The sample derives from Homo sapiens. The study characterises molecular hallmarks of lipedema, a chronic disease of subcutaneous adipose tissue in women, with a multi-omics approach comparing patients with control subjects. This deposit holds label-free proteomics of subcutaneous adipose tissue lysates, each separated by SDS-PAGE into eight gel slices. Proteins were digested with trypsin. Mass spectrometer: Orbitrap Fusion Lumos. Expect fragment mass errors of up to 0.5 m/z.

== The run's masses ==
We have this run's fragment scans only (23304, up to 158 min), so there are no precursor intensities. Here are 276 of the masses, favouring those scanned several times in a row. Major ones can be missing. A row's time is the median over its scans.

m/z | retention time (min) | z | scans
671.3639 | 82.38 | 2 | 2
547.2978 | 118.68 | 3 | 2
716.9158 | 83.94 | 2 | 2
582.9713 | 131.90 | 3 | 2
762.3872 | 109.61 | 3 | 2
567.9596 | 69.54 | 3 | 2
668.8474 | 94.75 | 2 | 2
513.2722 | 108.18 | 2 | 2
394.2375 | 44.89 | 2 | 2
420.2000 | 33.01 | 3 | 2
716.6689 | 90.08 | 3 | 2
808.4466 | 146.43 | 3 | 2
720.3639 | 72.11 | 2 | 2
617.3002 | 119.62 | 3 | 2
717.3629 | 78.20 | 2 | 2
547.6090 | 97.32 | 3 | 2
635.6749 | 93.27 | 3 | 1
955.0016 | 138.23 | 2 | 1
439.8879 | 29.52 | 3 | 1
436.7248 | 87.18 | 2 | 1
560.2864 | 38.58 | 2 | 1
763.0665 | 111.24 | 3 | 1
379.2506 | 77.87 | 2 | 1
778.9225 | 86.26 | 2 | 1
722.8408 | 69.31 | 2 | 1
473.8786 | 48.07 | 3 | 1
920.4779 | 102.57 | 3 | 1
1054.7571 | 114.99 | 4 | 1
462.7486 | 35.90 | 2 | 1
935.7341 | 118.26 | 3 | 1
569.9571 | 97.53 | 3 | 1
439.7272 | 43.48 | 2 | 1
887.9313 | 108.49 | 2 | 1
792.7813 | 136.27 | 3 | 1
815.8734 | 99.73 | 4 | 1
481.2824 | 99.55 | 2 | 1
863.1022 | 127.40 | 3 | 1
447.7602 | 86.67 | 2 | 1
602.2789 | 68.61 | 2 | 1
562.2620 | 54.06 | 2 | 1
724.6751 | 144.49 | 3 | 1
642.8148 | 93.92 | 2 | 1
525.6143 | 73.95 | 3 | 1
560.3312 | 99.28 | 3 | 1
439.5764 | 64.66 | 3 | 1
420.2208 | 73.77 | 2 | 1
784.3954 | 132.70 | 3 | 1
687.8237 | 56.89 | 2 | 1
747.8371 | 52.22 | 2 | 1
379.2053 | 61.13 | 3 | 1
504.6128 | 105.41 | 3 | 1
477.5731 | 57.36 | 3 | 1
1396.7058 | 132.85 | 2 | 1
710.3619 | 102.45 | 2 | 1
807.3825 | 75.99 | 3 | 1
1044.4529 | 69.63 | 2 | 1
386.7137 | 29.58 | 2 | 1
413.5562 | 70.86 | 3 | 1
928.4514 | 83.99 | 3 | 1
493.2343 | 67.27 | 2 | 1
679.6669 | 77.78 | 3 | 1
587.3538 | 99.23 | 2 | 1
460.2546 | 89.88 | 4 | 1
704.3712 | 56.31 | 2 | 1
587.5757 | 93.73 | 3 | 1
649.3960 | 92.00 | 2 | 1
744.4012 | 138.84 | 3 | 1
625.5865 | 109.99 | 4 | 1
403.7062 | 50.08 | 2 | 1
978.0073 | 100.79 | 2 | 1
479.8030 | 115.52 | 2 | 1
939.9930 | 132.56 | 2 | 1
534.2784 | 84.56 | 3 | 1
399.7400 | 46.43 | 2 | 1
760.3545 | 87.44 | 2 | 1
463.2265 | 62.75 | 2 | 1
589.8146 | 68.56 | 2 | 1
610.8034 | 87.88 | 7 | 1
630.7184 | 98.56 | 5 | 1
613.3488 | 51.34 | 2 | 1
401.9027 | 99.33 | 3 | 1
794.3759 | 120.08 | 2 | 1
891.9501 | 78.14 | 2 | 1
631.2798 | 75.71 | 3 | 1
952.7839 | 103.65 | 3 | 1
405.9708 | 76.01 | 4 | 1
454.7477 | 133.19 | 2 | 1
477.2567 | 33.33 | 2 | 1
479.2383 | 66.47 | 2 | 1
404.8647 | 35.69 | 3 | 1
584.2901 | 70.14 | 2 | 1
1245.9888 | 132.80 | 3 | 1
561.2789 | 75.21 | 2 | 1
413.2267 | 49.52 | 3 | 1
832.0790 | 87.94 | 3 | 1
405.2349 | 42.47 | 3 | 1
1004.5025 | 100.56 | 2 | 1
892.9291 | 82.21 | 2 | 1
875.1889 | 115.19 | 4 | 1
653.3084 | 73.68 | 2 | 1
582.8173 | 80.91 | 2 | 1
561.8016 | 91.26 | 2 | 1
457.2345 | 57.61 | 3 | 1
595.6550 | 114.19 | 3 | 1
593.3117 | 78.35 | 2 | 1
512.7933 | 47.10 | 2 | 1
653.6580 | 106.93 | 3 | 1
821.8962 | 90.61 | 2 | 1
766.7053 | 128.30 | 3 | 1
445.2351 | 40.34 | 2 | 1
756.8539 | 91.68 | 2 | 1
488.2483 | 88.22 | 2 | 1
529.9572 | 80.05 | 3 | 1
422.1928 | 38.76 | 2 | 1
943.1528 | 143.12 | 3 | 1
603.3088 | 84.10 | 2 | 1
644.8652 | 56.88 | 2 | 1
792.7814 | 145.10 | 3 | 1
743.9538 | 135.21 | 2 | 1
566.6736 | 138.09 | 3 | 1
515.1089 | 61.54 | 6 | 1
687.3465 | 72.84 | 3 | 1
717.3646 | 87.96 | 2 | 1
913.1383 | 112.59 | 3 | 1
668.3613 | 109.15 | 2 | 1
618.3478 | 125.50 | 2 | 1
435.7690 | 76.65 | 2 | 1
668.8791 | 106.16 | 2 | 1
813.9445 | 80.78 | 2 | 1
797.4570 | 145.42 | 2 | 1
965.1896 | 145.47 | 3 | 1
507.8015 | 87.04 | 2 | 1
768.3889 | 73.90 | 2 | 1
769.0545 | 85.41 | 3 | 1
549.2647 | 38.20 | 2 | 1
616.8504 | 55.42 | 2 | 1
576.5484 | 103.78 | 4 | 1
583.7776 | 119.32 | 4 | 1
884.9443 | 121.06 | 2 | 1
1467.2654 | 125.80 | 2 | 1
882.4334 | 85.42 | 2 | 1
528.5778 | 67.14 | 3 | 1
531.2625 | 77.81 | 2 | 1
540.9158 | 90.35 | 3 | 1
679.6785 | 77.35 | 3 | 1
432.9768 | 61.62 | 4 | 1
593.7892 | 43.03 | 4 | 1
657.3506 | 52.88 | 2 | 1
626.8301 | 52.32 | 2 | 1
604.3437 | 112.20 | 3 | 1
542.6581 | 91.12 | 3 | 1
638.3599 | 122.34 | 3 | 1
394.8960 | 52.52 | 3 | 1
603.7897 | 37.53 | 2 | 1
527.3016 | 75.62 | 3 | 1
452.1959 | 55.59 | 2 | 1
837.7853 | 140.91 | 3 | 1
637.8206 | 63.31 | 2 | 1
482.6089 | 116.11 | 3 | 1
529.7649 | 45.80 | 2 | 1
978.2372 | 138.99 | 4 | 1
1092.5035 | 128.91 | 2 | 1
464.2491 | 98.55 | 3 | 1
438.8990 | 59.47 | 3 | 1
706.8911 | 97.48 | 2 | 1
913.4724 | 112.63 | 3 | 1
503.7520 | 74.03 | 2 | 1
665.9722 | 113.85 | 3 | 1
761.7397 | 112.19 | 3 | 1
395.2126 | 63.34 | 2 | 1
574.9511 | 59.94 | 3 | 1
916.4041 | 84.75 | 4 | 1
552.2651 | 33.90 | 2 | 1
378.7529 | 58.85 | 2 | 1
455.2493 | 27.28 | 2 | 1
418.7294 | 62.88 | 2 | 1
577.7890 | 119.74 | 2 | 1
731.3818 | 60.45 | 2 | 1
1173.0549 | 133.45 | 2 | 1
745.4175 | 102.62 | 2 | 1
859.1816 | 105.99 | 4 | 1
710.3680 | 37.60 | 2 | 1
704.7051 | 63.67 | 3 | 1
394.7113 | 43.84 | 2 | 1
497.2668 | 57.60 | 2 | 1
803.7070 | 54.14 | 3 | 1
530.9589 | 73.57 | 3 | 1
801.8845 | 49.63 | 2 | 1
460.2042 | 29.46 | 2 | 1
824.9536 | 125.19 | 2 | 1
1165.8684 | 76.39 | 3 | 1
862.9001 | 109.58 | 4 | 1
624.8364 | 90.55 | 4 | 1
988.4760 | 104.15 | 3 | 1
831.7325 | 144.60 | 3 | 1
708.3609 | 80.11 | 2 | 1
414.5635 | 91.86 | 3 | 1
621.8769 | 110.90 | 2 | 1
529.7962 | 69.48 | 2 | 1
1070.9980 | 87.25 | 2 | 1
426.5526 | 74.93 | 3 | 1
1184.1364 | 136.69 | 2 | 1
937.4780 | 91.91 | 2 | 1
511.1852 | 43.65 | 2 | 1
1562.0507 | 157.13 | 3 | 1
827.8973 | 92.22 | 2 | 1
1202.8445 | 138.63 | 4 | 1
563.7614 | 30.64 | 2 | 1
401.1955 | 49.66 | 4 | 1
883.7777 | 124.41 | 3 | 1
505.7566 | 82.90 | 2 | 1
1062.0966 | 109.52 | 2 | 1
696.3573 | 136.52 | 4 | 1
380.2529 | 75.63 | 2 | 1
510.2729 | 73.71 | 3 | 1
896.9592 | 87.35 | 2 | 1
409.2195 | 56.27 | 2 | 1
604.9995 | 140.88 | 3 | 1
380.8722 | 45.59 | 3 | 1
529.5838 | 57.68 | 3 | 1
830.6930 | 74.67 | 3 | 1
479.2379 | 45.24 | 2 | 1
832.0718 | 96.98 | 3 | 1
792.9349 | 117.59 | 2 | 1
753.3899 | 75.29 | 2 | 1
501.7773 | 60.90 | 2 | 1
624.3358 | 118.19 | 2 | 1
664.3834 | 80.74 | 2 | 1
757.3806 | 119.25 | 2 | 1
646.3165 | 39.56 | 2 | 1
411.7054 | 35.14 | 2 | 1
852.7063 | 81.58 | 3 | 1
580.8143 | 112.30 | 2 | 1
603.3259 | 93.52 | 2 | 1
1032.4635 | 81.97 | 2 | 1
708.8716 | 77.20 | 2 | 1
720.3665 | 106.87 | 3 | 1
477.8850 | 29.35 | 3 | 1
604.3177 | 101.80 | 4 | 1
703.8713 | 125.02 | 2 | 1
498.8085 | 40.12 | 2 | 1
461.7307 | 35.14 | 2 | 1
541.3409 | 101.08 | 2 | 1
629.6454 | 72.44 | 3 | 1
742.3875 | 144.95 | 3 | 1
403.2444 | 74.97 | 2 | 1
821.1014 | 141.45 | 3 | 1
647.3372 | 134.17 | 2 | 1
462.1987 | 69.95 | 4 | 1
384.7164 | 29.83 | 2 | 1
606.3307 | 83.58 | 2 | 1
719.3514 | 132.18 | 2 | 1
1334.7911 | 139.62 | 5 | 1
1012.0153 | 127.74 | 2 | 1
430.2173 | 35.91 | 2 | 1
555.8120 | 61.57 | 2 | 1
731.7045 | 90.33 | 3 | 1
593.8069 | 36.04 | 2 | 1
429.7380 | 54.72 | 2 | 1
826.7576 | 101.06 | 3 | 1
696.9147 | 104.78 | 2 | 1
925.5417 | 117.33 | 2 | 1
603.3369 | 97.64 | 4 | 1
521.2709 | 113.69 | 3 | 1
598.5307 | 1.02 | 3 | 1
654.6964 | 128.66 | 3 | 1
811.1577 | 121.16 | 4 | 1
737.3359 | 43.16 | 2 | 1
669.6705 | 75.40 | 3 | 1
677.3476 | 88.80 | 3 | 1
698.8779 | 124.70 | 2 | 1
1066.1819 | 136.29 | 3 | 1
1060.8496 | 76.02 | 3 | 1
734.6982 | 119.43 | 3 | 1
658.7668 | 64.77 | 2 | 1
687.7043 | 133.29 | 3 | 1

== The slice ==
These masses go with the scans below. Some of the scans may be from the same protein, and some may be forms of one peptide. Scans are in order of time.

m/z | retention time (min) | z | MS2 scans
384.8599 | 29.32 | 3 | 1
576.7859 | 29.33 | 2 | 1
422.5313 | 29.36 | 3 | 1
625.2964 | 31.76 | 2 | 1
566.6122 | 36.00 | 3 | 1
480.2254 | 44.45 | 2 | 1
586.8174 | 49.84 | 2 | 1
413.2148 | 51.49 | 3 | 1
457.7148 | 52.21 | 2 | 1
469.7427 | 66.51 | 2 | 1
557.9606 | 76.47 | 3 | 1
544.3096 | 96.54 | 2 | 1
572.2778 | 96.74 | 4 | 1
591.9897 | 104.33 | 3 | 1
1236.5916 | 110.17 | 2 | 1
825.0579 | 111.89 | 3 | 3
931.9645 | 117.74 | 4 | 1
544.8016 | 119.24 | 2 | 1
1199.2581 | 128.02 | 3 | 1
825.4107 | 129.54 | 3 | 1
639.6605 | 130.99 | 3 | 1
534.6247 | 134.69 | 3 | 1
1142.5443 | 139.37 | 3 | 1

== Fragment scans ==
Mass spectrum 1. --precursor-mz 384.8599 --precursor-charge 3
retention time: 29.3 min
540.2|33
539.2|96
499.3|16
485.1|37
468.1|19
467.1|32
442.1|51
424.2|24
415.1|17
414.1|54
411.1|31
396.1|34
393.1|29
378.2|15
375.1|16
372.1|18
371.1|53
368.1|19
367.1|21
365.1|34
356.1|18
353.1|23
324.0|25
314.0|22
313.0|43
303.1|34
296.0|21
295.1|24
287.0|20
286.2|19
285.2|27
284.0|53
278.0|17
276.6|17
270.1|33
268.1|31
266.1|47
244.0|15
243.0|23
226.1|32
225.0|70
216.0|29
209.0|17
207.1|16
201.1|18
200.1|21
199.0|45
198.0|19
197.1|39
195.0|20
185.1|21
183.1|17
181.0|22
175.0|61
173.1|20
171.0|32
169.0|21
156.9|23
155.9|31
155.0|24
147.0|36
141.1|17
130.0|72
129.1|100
Candidate: TPSQAEPASHK, firm, 99%
Explained peaks: 147.0 [y1], 284.0 [y2], 371.1 [y3], 442.1 [y4], 539.2 [y5], 270.1 [y5²⁺], 199.0 [b2], 414.1 [b4], 485.1 [b5], 243.0 [b5²⁺], 356.1 [b7²⁺], 266.1 [y2-H2O], 353.1 [y3-H2O], 424.2 [y4-H2O], 171.0 [a2], 372.1 [y3 iso1], 415.1 [b4 iso1], 540.2 [y5 iso1]

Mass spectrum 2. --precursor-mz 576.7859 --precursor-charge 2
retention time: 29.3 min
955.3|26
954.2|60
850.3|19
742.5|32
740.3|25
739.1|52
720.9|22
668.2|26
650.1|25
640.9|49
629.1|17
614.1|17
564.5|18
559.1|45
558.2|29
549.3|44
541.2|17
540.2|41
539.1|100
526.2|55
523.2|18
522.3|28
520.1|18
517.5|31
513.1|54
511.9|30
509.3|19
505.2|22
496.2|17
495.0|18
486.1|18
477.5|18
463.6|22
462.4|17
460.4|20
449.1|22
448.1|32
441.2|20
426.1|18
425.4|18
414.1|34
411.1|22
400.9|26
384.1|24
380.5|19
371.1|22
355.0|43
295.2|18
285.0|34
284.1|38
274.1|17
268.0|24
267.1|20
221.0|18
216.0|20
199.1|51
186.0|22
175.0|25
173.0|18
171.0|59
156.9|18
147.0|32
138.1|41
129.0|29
The same neutral mass as scan 1, at another charge and at about the same time. The peaks in common include that scan's b2, b4, y1, y2, y3 and y5.
Candidate: TPSQAEPASHK, firm, 99%
Explained peaks: 147.0 [y1], 284.1 [y2], 371.1 [y3], 539.1 [y5], 668.2 [y6], 739.1 [y7], 954.2 [y9], 526.2 [y10²⁺], 199.1 [b2], 414.1 [b4], 614.1 [b6], 129.0 [y1-H2O], 267.1 [y2-NH3], 850.3 [y8-NH3], 268.0 [b3-H2O], 171.0 [a2], 540.2 [y5 iso1], 740.3 [y7 iso1], 955.3 [y9 iso1]

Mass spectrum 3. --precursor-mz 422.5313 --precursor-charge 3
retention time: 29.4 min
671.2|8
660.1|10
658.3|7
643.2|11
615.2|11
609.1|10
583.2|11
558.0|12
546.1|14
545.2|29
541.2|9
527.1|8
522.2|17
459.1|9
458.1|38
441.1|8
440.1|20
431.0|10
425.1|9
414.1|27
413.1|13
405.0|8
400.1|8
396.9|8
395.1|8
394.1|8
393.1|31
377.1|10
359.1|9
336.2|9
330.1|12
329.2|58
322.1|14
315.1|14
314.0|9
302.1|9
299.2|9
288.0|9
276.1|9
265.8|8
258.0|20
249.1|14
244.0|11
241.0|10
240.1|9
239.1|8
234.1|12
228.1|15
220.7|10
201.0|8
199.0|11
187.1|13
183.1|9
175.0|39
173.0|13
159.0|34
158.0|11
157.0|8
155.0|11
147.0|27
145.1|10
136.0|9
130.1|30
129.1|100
Candidate: VKADQDSEAM(+15.99)R, firm, 99%
Explained peaks: 175.0 [y1], 322.1 [y2], 393.1 [y3], 522.2 [y4], 228.1 [b2], 299.2 [b3], 414.1 [b4], 329.2 [b6²⁺], 157.0 [y1-H2O], 158.0 [y1-NH3], 394.1 [y3 iso1]

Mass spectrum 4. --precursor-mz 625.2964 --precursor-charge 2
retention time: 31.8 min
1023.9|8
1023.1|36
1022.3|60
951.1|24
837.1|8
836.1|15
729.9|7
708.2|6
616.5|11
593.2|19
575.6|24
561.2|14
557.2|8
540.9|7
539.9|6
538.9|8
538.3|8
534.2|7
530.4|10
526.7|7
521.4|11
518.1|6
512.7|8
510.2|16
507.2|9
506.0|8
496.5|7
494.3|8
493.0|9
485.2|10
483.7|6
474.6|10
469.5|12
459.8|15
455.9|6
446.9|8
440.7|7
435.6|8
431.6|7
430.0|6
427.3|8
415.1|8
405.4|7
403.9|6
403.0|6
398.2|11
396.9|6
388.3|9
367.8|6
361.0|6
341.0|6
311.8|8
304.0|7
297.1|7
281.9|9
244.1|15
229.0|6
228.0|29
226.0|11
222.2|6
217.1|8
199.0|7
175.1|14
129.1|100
Compared with scan 3, the neutral mass is about 15.99 Da lighter. Shared peaks include that scan's b2 and y1. Moved by the same mass: scan 3's y4 to 506.0.
Candidate: VKADQDSEAMR, firm, 99%
Explained peaks: 175.1 [y1], 506.0 [y4], 593.2 [y5], 297.1 [y5²⁺], 708.2 [y6], 836.1 [y7], 951.1 [y8], 1022.3 [y9], 575.6 [y10²⁺], 228.0 [b2], 538.3 [b10²⁺], 281.9 [b3-NH3], 616.5 [parent-H2O²⁺], 837.1 [y7 iso1], 1023.1 [y9 iso1]

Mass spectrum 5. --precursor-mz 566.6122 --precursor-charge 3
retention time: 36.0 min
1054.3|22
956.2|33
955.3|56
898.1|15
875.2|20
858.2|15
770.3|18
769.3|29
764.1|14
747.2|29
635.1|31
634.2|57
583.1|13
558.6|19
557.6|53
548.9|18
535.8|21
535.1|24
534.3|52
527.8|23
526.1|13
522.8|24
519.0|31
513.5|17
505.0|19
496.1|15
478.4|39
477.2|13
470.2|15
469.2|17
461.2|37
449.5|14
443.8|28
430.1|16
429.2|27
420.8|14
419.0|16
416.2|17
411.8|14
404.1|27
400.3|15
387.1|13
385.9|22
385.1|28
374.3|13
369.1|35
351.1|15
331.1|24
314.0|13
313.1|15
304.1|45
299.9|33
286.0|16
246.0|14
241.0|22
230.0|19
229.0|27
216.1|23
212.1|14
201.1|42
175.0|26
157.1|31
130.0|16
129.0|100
Candidate: SKDLAEVGEGGGHSQAR, firm, 99%
Explained peaks: 175.0 [y1], 246.0 [y2], 461.2 [y4], 769.3 [y8], 385.1 [y8²⁺], 449.5 [y9²⁺], 955.3 [y10], 478.4 [y10²⁺], 1054.3 [y11], 527.8 [y11²⁺], 216.1 [b2], 331.1 [b3], 229.0 [y2-NH3], 469.2 [y10-H2O²⁺], 313.1 [b3-H2O], 157.1 [y1-H2O or b3-H2O²⁺], 770.3 [y8 iso1], 956.2 [y10 iso1]

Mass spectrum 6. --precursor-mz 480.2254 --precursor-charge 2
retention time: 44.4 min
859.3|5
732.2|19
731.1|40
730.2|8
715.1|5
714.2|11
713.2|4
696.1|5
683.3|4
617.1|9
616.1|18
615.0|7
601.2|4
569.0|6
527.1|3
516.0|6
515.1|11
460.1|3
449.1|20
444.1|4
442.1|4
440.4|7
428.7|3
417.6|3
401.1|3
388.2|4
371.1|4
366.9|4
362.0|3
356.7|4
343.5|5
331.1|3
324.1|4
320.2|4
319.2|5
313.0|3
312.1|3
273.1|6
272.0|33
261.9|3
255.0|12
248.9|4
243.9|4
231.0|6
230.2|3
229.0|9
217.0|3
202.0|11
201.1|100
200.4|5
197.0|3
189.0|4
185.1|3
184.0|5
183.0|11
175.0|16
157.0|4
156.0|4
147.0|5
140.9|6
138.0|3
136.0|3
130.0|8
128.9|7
Candidate: EAEGEPTAR, good, 85%
Explained peaks: 175.0 [y1], 444.1 [y4], 201.1 [b2], 714.2 [b7], 229.0 [y2-NH3], 183.0 [b2-H2O], 312.1 [b3-H2O], 715.1 [b7 iso1]

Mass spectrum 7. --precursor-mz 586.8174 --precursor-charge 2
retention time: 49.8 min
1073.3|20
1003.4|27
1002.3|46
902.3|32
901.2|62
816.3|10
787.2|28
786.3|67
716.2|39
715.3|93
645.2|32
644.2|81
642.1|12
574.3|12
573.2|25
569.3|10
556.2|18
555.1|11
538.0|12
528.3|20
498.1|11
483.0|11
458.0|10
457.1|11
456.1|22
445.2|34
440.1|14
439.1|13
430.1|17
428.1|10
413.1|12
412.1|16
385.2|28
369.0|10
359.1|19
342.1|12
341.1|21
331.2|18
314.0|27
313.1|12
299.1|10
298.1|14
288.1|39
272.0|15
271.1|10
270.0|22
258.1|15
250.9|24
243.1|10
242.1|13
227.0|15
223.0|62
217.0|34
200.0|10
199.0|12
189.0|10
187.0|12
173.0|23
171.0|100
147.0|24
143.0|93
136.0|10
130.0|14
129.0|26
Candidate: VATN(+0.98)AAAQNAIK, good, 90%
Explained peaks: 147.0 [y1], 331.2 [y3], 445.2 [y4], 573.2 [y5], 644.2 [y6], 715.3 [y7], 786.3 [y8], 901.2 [y9], 1002.3 [y10], 1073.3 [y11], 171.0 [b2], 272.0 [b3], 129.0 [y1-H2O], 242.1 [y2-H2O], 313.1 [y3-H2O], 428.1 [y4-NH3], 555.1 [y5-H2O], 556.2 [y5-NH3], 369.0 [b4-H2O], 440.1 [b5-H2O], 143.0 [a2], 359.1 [a4], 430.1 [a5], 574.3 [y5 iso1], 645.2 [y6 iso1], 716.2 [y7 iso1], 787.2 [y8 iso1], 902.3 [y9 iso1], 1003.4 [y10 iso1]

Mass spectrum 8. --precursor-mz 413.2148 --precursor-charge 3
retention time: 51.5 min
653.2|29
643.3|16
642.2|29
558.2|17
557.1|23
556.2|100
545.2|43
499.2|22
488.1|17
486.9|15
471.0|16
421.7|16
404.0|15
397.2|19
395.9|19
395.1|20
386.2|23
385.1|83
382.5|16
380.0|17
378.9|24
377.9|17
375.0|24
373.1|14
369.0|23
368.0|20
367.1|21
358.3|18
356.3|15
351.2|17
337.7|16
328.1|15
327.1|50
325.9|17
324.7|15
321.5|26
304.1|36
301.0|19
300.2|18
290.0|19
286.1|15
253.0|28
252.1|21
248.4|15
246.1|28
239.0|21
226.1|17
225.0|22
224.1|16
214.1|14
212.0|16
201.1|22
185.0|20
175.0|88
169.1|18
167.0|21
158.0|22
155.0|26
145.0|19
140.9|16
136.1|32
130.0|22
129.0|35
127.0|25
Candidate: HNGSLSPGLEAR, firm, 99%
Explained peaks: 175.0 [y1], 246.1 [y2], 375.0 [y3], 545.2 [y5], 421.7 [y8²⁺], 252.1 [b2], 158.0 [y1-NH3], 224.1 [a2]

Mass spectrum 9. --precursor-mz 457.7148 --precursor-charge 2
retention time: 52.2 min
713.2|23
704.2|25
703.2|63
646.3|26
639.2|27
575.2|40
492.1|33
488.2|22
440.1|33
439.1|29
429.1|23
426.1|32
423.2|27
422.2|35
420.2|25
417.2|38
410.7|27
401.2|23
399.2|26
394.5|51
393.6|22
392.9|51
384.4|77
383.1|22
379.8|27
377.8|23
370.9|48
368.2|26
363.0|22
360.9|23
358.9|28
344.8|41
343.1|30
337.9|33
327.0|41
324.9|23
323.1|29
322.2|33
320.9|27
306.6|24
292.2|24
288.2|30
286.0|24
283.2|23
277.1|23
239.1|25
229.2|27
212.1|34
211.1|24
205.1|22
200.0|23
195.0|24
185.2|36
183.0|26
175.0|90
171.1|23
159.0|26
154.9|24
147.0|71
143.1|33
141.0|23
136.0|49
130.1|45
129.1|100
Candidate: M(+15.99)GAM(+15.99)VAFR, good, 90%
Explained peaks: 175.0 [y1], 322.2 [y2], 392.9 [y3], 492.1 [y4], 639.2 [y5], 384.4 [y7²⁺], 205.1 [b2]

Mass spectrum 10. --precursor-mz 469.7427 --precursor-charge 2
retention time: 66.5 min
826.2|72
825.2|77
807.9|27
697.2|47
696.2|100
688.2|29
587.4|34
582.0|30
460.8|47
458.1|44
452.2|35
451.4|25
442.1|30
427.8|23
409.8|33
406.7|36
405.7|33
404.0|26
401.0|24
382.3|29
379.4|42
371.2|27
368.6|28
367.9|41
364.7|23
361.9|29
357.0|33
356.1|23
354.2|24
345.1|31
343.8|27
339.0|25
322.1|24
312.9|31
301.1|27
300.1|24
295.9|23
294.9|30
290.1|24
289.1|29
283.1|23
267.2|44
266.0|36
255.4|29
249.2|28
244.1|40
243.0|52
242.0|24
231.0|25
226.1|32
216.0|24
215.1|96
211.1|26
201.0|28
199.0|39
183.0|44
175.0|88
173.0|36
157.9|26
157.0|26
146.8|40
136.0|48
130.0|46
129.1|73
Candidate: no confident match

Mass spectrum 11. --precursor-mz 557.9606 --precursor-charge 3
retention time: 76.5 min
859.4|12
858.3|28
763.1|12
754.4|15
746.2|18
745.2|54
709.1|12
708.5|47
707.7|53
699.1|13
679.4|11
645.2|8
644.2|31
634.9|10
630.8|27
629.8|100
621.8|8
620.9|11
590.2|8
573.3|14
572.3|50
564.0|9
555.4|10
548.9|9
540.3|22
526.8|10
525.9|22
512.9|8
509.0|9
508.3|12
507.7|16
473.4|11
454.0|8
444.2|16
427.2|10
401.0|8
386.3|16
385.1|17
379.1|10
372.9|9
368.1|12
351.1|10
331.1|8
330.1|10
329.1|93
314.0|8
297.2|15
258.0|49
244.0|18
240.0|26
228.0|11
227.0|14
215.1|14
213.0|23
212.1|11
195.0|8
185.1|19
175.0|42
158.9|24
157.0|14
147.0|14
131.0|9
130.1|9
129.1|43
Candidate: EQGVDENETLLLRR, firm, 99%
Explained peaks: 175.0 [y1], 444.2 [y3], 507.7 [y8²⁺], 572.3 [y9²⁺], 629.8 [y10²⁺], 679.4 [y11²⁺], 707.7 [y12²⁺], 258.0 [b2], 540.3 [y4-NH3], 240.0 [b2-H2O]

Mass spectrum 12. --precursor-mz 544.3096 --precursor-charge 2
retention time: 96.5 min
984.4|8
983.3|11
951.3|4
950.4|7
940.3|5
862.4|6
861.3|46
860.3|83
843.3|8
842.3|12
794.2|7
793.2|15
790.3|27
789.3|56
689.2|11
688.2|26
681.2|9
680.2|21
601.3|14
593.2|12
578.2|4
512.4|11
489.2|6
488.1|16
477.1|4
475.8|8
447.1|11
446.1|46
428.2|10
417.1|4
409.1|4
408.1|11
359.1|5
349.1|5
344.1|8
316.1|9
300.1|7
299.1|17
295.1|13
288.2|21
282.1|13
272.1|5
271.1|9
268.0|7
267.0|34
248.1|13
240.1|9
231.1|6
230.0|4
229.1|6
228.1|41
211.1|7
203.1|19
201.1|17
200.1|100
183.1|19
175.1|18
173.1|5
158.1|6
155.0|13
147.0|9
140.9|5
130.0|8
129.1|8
Candidate: NLATSLAELR, firm, 99%
Explained peaks: 175.1 [y1], 288.2 [y2], 417.1 [y3], 488.1 [y4], 601.3 [y5], 688.2 [y6], 789.3 [y7], 860.3 [y8], 228.1 [b2], 299.1 [b3], 158.1 [y1-NH3], 842.3 [y8-H2O], 211.1 [b2-NH3], 282.1 [b3-NH3], 200.1 [a2], 271.1 [a3 or y2-NH3], 489.2 [y4 iso1], 689.2 [y6 iso1], 790.3 [y7 iso1], 843.3 [y8-H2O iso1], 861.3 [y8 iso1]

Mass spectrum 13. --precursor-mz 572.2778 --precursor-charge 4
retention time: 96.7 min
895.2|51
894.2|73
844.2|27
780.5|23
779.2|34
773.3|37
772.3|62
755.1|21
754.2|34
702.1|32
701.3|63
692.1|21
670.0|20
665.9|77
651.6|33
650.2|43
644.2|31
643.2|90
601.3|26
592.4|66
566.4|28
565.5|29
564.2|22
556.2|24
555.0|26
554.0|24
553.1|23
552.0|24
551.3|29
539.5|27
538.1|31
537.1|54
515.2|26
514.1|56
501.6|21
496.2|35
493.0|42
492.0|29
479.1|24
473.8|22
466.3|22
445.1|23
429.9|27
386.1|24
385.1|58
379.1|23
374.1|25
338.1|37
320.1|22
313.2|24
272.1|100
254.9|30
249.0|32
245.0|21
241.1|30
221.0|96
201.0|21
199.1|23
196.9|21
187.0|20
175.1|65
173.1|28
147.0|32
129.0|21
Candidate: SIHSFM(+15.99)THPEFAIEEELPR, firm, 99%
Explained peaks: 175.1 [y1], 272.1 [y2], 385.1 [y3], 514.1 [y4], 643.2 [y5], 772.3 [y6], 552.0 [y9²⁺], 201.0 [b2], 338.1 [b3], 592.4 [b10²⁺], 665.9 [b11²⁺], 701.3 [b12²⁺], 320.1 [b3-H2O], 173.1 [a2], 479.1 [b8²⁺ or y8²⁺], 515.2 [y4 iso1], 644.2 [y5 iso1], 773.3 [y6 iso1]

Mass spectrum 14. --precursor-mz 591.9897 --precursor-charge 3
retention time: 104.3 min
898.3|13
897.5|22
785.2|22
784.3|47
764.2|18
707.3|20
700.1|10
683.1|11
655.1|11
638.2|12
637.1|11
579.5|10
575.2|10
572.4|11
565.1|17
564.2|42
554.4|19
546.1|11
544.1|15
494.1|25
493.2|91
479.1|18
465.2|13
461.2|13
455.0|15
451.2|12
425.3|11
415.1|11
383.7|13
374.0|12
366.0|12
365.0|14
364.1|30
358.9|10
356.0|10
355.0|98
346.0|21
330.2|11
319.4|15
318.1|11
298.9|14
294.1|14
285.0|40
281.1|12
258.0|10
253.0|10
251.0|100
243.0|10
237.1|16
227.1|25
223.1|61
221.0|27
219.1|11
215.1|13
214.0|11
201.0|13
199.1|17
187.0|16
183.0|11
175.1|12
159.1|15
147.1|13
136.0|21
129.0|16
Candidate: RVAGAVTELIQAAEAM(+15.99)K, firm, 99%
Explained peaks: 147.1 [y1], 294.1 [y2], 494.1 [y4], 565.1 [y5], 764.2 [y7], 784.3 [b8], 897.5 [b9], 383.7 [b8-H2O²⁺], 129.0 [a1 or y1-H2O], 785.2 [b8 iso1], 898.3 [b9 iso1]

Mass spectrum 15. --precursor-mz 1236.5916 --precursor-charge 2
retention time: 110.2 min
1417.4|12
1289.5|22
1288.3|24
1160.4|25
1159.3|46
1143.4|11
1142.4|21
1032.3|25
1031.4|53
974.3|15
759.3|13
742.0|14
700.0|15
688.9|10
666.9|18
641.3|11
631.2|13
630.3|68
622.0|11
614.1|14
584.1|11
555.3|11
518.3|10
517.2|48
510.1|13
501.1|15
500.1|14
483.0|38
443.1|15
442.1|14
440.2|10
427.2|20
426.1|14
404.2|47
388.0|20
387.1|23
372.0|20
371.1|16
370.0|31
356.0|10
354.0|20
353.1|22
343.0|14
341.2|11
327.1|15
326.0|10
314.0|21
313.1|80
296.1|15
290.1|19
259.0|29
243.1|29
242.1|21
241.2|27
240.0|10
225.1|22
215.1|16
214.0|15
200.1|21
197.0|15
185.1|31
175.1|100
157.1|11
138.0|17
Candidate: IAQLEEELEEEQGNTELINDR, firm, 99%
Explained peaks: 175.1 [y1], 290.1 [y2], 404.2 [y3], 517.2 [y4], 630.3 [y5], 759.3 [y6], 1031.4 [y9], 1159.3 [y10], 185.1 [b2], 313.1 [b3], 426.1 [b4], 555.3 [b5], 387.1 [y3-NH3], 1142.4 [y10-NH3], 296.1 [b3-NH3], 157.1 [a2], 518.3 [y4 iso1], 631.2 [y5 iso1], 1032.3 [y9 iso1], 1143.4 [y10-NH3 iso1], 1160.4 [y10 iso1]

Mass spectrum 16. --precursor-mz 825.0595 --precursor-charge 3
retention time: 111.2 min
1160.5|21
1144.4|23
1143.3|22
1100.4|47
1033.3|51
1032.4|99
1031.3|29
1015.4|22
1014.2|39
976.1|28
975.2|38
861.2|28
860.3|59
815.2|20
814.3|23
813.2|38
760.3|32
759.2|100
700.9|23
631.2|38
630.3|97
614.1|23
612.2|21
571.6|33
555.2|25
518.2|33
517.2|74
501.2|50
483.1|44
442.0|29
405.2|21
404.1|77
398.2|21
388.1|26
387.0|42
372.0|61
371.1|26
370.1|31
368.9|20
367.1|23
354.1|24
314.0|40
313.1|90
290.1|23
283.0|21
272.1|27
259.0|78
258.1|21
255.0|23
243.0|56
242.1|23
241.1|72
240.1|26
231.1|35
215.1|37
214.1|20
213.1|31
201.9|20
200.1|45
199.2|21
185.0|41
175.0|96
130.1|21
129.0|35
Against scan 15, this peptide measures about 0.99 Da heavier. Shared peaks include that scan's b3, b5, y1, y2, y3, y4, y5 and y6.
Candidate: IAQLEEELEEEQGN(+0.98)TELINDR, fair, 65%; or IAQLEEELEEEQGNTELIN(+0.98)DR, speculative, 20%
Explained peaks under the best match: 175.0 [y1], 290.1 [y2], 404.1 [y3], 517.2 [y4], 259.0 [y4²⁺], 630.3 [y5], 759.2 [y6], 860.3 [y7], 975.2 [y8], 1032.4 [y9], 1160.5 [y10], 185.0 [b2], 313.1 [b3], 555.2 [b5], 813.2 [b7], 612.2 [y5-H2O], 700.9 [y12-H2O²⁺], 405.2 [y3 iso1], 518.2 [y4 iso1], 631.2 [y5 iso1], 760.3 [y6 iso1], 814.3 [b7 iso1], 861.2 [y7 iso1], 976.1 [y8 iso1], 1033.3 [y9 iso1]

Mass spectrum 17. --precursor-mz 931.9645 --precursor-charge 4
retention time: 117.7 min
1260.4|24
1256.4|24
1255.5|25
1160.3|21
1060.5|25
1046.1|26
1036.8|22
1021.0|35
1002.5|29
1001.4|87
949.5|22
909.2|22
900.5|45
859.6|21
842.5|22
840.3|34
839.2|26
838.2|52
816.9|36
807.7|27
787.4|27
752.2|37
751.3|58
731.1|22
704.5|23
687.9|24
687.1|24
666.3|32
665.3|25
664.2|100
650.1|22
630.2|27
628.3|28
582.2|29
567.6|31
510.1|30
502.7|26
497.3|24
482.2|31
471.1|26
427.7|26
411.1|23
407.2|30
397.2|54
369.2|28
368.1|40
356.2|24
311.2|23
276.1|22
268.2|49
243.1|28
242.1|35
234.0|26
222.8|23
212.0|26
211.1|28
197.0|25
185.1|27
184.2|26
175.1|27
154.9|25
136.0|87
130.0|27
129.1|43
Candidate: KKLDDQ(+0.98)SEDEALELEGPLITPGSGSIYSSPGLYSK, fair, 70%; or KKLDDQSEDEALELEGPLITPGSGSIYSSPGLYSK picked at isotope +1, speculative, 5%
Explained peaks under the best match: 234.0 [y2], 397.2 [y3], 510.1 [y4], 664.2 [y6], 751.3 [y7], 838.2 [y8], 1001.4 [y9], 1060.5 [b9], 1260.4 [b11], 687.1 [b12²⁺], 1021.0 [b29³⁺], 582.2 [b5-H2O], 129.1 [b2²⁺ or y1-H2O], 136.0 [immonium Y], 665.3 [y6 iso1], 752.2 [y7 iso1], 839.2 [y8 iso1], 1002.5 [y9 iso1]

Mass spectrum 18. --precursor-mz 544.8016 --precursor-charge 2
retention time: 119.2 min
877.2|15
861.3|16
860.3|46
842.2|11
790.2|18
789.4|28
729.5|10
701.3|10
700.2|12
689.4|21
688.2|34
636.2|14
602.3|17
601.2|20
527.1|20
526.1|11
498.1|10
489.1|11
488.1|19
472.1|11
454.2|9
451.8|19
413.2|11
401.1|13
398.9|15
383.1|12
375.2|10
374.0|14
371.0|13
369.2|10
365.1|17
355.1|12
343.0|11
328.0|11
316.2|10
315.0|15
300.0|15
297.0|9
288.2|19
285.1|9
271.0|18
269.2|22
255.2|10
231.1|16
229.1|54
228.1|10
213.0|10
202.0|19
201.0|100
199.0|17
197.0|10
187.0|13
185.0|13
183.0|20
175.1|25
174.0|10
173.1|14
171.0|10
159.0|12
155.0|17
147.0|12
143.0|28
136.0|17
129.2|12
Compared with scan 12, the neutral mass is about 0.98 Da heavier. The peaks in common include that scan's y1, y2, y6, y7 and y8.
Candidate: N(+0.98)LATSLAELR, firm, 98%
Explained peaks: 175.1 [y1], 288.2 [y2], 688.2 [y6], 789.4 [y7], 860.3 [y8], 229.1 [b2], 300.0 [b3], 401.1 [b4], 271.0 [y2-NH3], 383.1 [b4-H2O], 201.0 [a2], 488.1 [y4 or b5], 601.2 [y5 or b6], 790.2 [y7 iso1], 861.3 [y8 iso1]

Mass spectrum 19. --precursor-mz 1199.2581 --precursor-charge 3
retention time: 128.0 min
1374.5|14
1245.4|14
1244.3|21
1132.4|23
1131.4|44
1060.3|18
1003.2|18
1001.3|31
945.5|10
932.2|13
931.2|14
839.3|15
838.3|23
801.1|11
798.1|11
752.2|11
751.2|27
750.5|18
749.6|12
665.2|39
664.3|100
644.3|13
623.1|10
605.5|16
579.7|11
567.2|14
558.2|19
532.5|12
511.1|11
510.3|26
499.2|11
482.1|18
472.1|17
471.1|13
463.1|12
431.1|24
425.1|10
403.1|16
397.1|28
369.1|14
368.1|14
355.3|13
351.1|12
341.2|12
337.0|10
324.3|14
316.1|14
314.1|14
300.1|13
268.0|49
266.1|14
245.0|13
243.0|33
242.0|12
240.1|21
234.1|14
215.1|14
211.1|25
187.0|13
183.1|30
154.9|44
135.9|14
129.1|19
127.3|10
Candidate: KLDDQSEDEALELEGPLITPGSGSIYSSPGLYSK, firm, 99%
Explained peaks: 234.1 [y2], 397.1 [y3], 510.3 [y4], 567.2 [y5], 664.3 [y6], 751.2 [y7], 838.3 [y8], 1001.3 [y9], 750.5 [y15²⁺], 242.0 [b2], 472.1 [b4], 931.2 [b8], 1060.3 [b9], 1131.4 [b10], 1244.3 [b11], 135.9 [immonium Y], 665.2 [y6 iso1], 752.2 [y7 iso1], 839.3 [y8 iso1], 1132.4 [b10 iso1], 1245.4 [b11 iso1]

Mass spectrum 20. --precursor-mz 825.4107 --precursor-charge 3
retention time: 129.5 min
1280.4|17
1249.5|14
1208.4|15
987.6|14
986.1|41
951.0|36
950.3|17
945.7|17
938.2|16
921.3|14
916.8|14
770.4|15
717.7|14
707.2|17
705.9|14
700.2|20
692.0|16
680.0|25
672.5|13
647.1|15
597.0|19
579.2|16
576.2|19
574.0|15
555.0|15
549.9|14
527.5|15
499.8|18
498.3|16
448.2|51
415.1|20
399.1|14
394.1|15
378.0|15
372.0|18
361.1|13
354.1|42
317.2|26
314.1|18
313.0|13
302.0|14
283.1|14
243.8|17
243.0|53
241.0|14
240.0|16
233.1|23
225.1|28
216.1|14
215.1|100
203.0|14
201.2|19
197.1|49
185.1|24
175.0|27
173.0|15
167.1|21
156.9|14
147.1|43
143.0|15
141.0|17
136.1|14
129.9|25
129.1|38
Candidate: EIEMASEERPPAQALEIMMGLK picked at isotope +1, good, 90%
Explained peaks: 147.1 [y1], 317.2 [y3], 448.2 [y4], 579.2 [y5], 950.3 [y17²⁺], 986.1 [y18²⁺], 243.0 [b2], 372.0 [b3], 770.4 [b14²⁺], 129.1 [y1-H2O], 225.1 [b2-H2O], 354.1 [b3-H2O], 215.1 [a2]

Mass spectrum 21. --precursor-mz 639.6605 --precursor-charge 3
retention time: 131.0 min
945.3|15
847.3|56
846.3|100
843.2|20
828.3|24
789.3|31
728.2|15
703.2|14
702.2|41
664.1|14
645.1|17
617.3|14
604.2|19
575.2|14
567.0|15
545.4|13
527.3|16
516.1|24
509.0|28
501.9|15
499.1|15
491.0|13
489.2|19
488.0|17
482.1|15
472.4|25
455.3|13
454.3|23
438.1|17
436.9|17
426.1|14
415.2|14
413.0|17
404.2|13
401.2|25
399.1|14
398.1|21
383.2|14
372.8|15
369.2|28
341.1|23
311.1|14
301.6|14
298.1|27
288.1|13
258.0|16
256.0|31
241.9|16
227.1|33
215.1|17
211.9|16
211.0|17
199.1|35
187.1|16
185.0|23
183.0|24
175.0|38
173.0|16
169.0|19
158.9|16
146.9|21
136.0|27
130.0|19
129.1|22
Candidate: LLAALMDDEVGSGEDLLR, firm, 99%
Explained peaks: 175.0 [y1], 288.1 [y2], 401.2 [y3], 516.1 [y4], 702.2 [y6], 789.3 [y7], 846.3 [y8], 945.3 [y9], 227.1 [b2], 298.1 [b3], 369.2 [b4], 728.2 [b7], 843.2 [b8], 383.2 [y3-H2O], 527.3 [b10-H2O²⁺], 199.1 [a2], 341.1 [a4], 454.3 [a5], 703.2 [y6 iso1], 847.3 [y8 iso1]

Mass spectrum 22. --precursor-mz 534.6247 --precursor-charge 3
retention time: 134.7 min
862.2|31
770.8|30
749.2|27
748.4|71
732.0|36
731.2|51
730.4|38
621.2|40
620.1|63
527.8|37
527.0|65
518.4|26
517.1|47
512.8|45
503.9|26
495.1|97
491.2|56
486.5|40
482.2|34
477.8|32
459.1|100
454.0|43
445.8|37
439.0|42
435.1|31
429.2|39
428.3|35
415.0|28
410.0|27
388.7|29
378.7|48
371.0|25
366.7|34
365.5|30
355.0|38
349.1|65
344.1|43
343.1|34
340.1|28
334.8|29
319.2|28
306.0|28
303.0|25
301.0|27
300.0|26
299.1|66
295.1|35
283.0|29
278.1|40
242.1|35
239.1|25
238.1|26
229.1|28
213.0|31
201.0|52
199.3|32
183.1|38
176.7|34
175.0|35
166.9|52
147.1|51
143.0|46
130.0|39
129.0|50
Candidate: VAGAVTELIQAAEAMK, good, 90%
Explained peaks: 147.1 [y1], 278.1 [y2], 349.1 [y3], 748.4 [y7], 299.1 [b4], 371.0 [b8²⁺], 143.0 [a2], 749.2 [y7 iso1]

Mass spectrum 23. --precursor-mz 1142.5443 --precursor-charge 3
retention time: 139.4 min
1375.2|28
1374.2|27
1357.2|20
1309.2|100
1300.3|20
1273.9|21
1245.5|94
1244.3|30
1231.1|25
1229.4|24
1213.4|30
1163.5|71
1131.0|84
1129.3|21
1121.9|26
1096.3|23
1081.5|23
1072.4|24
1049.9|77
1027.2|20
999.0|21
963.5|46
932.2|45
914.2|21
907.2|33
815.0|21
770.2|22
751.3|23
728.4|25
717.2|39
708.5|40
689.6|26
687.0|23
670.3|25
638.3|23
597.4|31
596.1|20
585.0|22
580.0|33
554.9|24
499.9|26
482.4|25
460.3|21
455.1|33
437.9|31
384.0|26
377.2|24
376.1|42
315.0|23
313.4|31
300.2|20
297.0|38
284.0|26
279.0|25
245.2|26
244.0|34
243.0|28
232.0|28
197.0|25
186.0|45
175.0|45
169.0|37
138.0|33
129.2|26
Candidate: unknown

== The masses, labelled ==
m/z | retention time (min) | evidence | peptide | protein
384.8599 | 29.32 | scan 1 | TPSQAEPASHK | ACACB
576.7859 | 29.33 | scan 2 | TPSQAEPASHK | ACACB
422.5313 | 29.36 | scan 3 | VKADQDSEAM(+15.99)R | TLN2
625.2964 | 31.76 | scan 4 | VKADQDSEAMR | TLN2
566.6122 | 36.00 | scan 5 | SKDLAEVGEGGGHSQAR | TNKS1BP1
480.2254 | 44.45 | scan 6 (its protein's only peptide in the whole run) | EAEGEPTAR | RPS6KL1 (rests on one peptide)
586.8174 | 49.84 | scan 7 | VATN(+0.98)AAAQNAIK | TLN2
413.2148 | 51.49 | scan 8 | HNGSLSPGLEAR | TNKS1BP1
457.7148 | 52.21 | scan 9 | M(+15.99)GAM(+15.99)VAFR | ACACB
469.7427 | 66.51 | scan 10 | unassigned | -
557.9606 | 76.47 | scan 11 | EQGVDENETLLLRR | TLN2
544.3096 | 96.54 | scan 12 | NLATSLAELR | TLN2
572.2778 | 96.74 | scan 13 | SIHSFM(+15.99)THPEFAIEEELPR | ATP2B4
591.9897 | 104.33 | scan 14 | RVAGAVTELIQAAEAM(+15.99)K | TLN2
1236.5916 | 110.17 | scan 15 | IAQLEEELEEEQGNTELINDR | MYH9
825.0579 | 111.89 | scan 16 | IAQLEEELEEEQGN(+0.98)TELINDR (site uncertain) | MYH9
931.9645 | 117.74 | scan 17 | KKLDDQ(+0.98)SEDEALELEGPLITPGSGSIYSSPGLYSK (uncertain) | FERMT2, if the peptide is right
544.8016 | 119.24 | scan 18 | N(+0.98)LATSLAELR | TLN2
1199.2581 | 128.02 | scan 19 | KLDDQSEDEALELEGPLITPGSGSIYSSPGLYSK | FERMT2
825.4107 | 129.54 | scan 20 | EIEMASEERPPAQALEIMMGLK picked at isotope +1 | MAP4
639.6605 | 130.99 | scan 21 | LLAALMDDEVGSGEDLLR | TLN2
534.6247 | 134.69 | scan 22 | VAGAVTELIQAAEAMK | TLN2
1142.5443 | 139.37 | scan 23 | unassigned | -

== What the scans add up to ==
- Scans 1, 2 and 9: 2 peptides of Acetyl-CoA carboxylase 2 (ACACB, O00763). These scans cover residues 70-80 and 1366-1373 of its 2458 residues.
- Scans 3, 4, 7, 11, 12, 14, 18, 21 and 22: 7 peptides of Talin-2 (TLN2, Q9Y4G6). These scans cover residues 184-197, 596-613, 902-913, 1028-1037, 2276-2292 and 2445-2455 of its 2542 residues.
- Scans 5 and 8: 2 peptides of 182 kDa tankyrase-1-binding protein (TNKS1BP1, Q9C0C2). These scans cover residues 1235-1251 and 1380-1391 of its 1729 residues.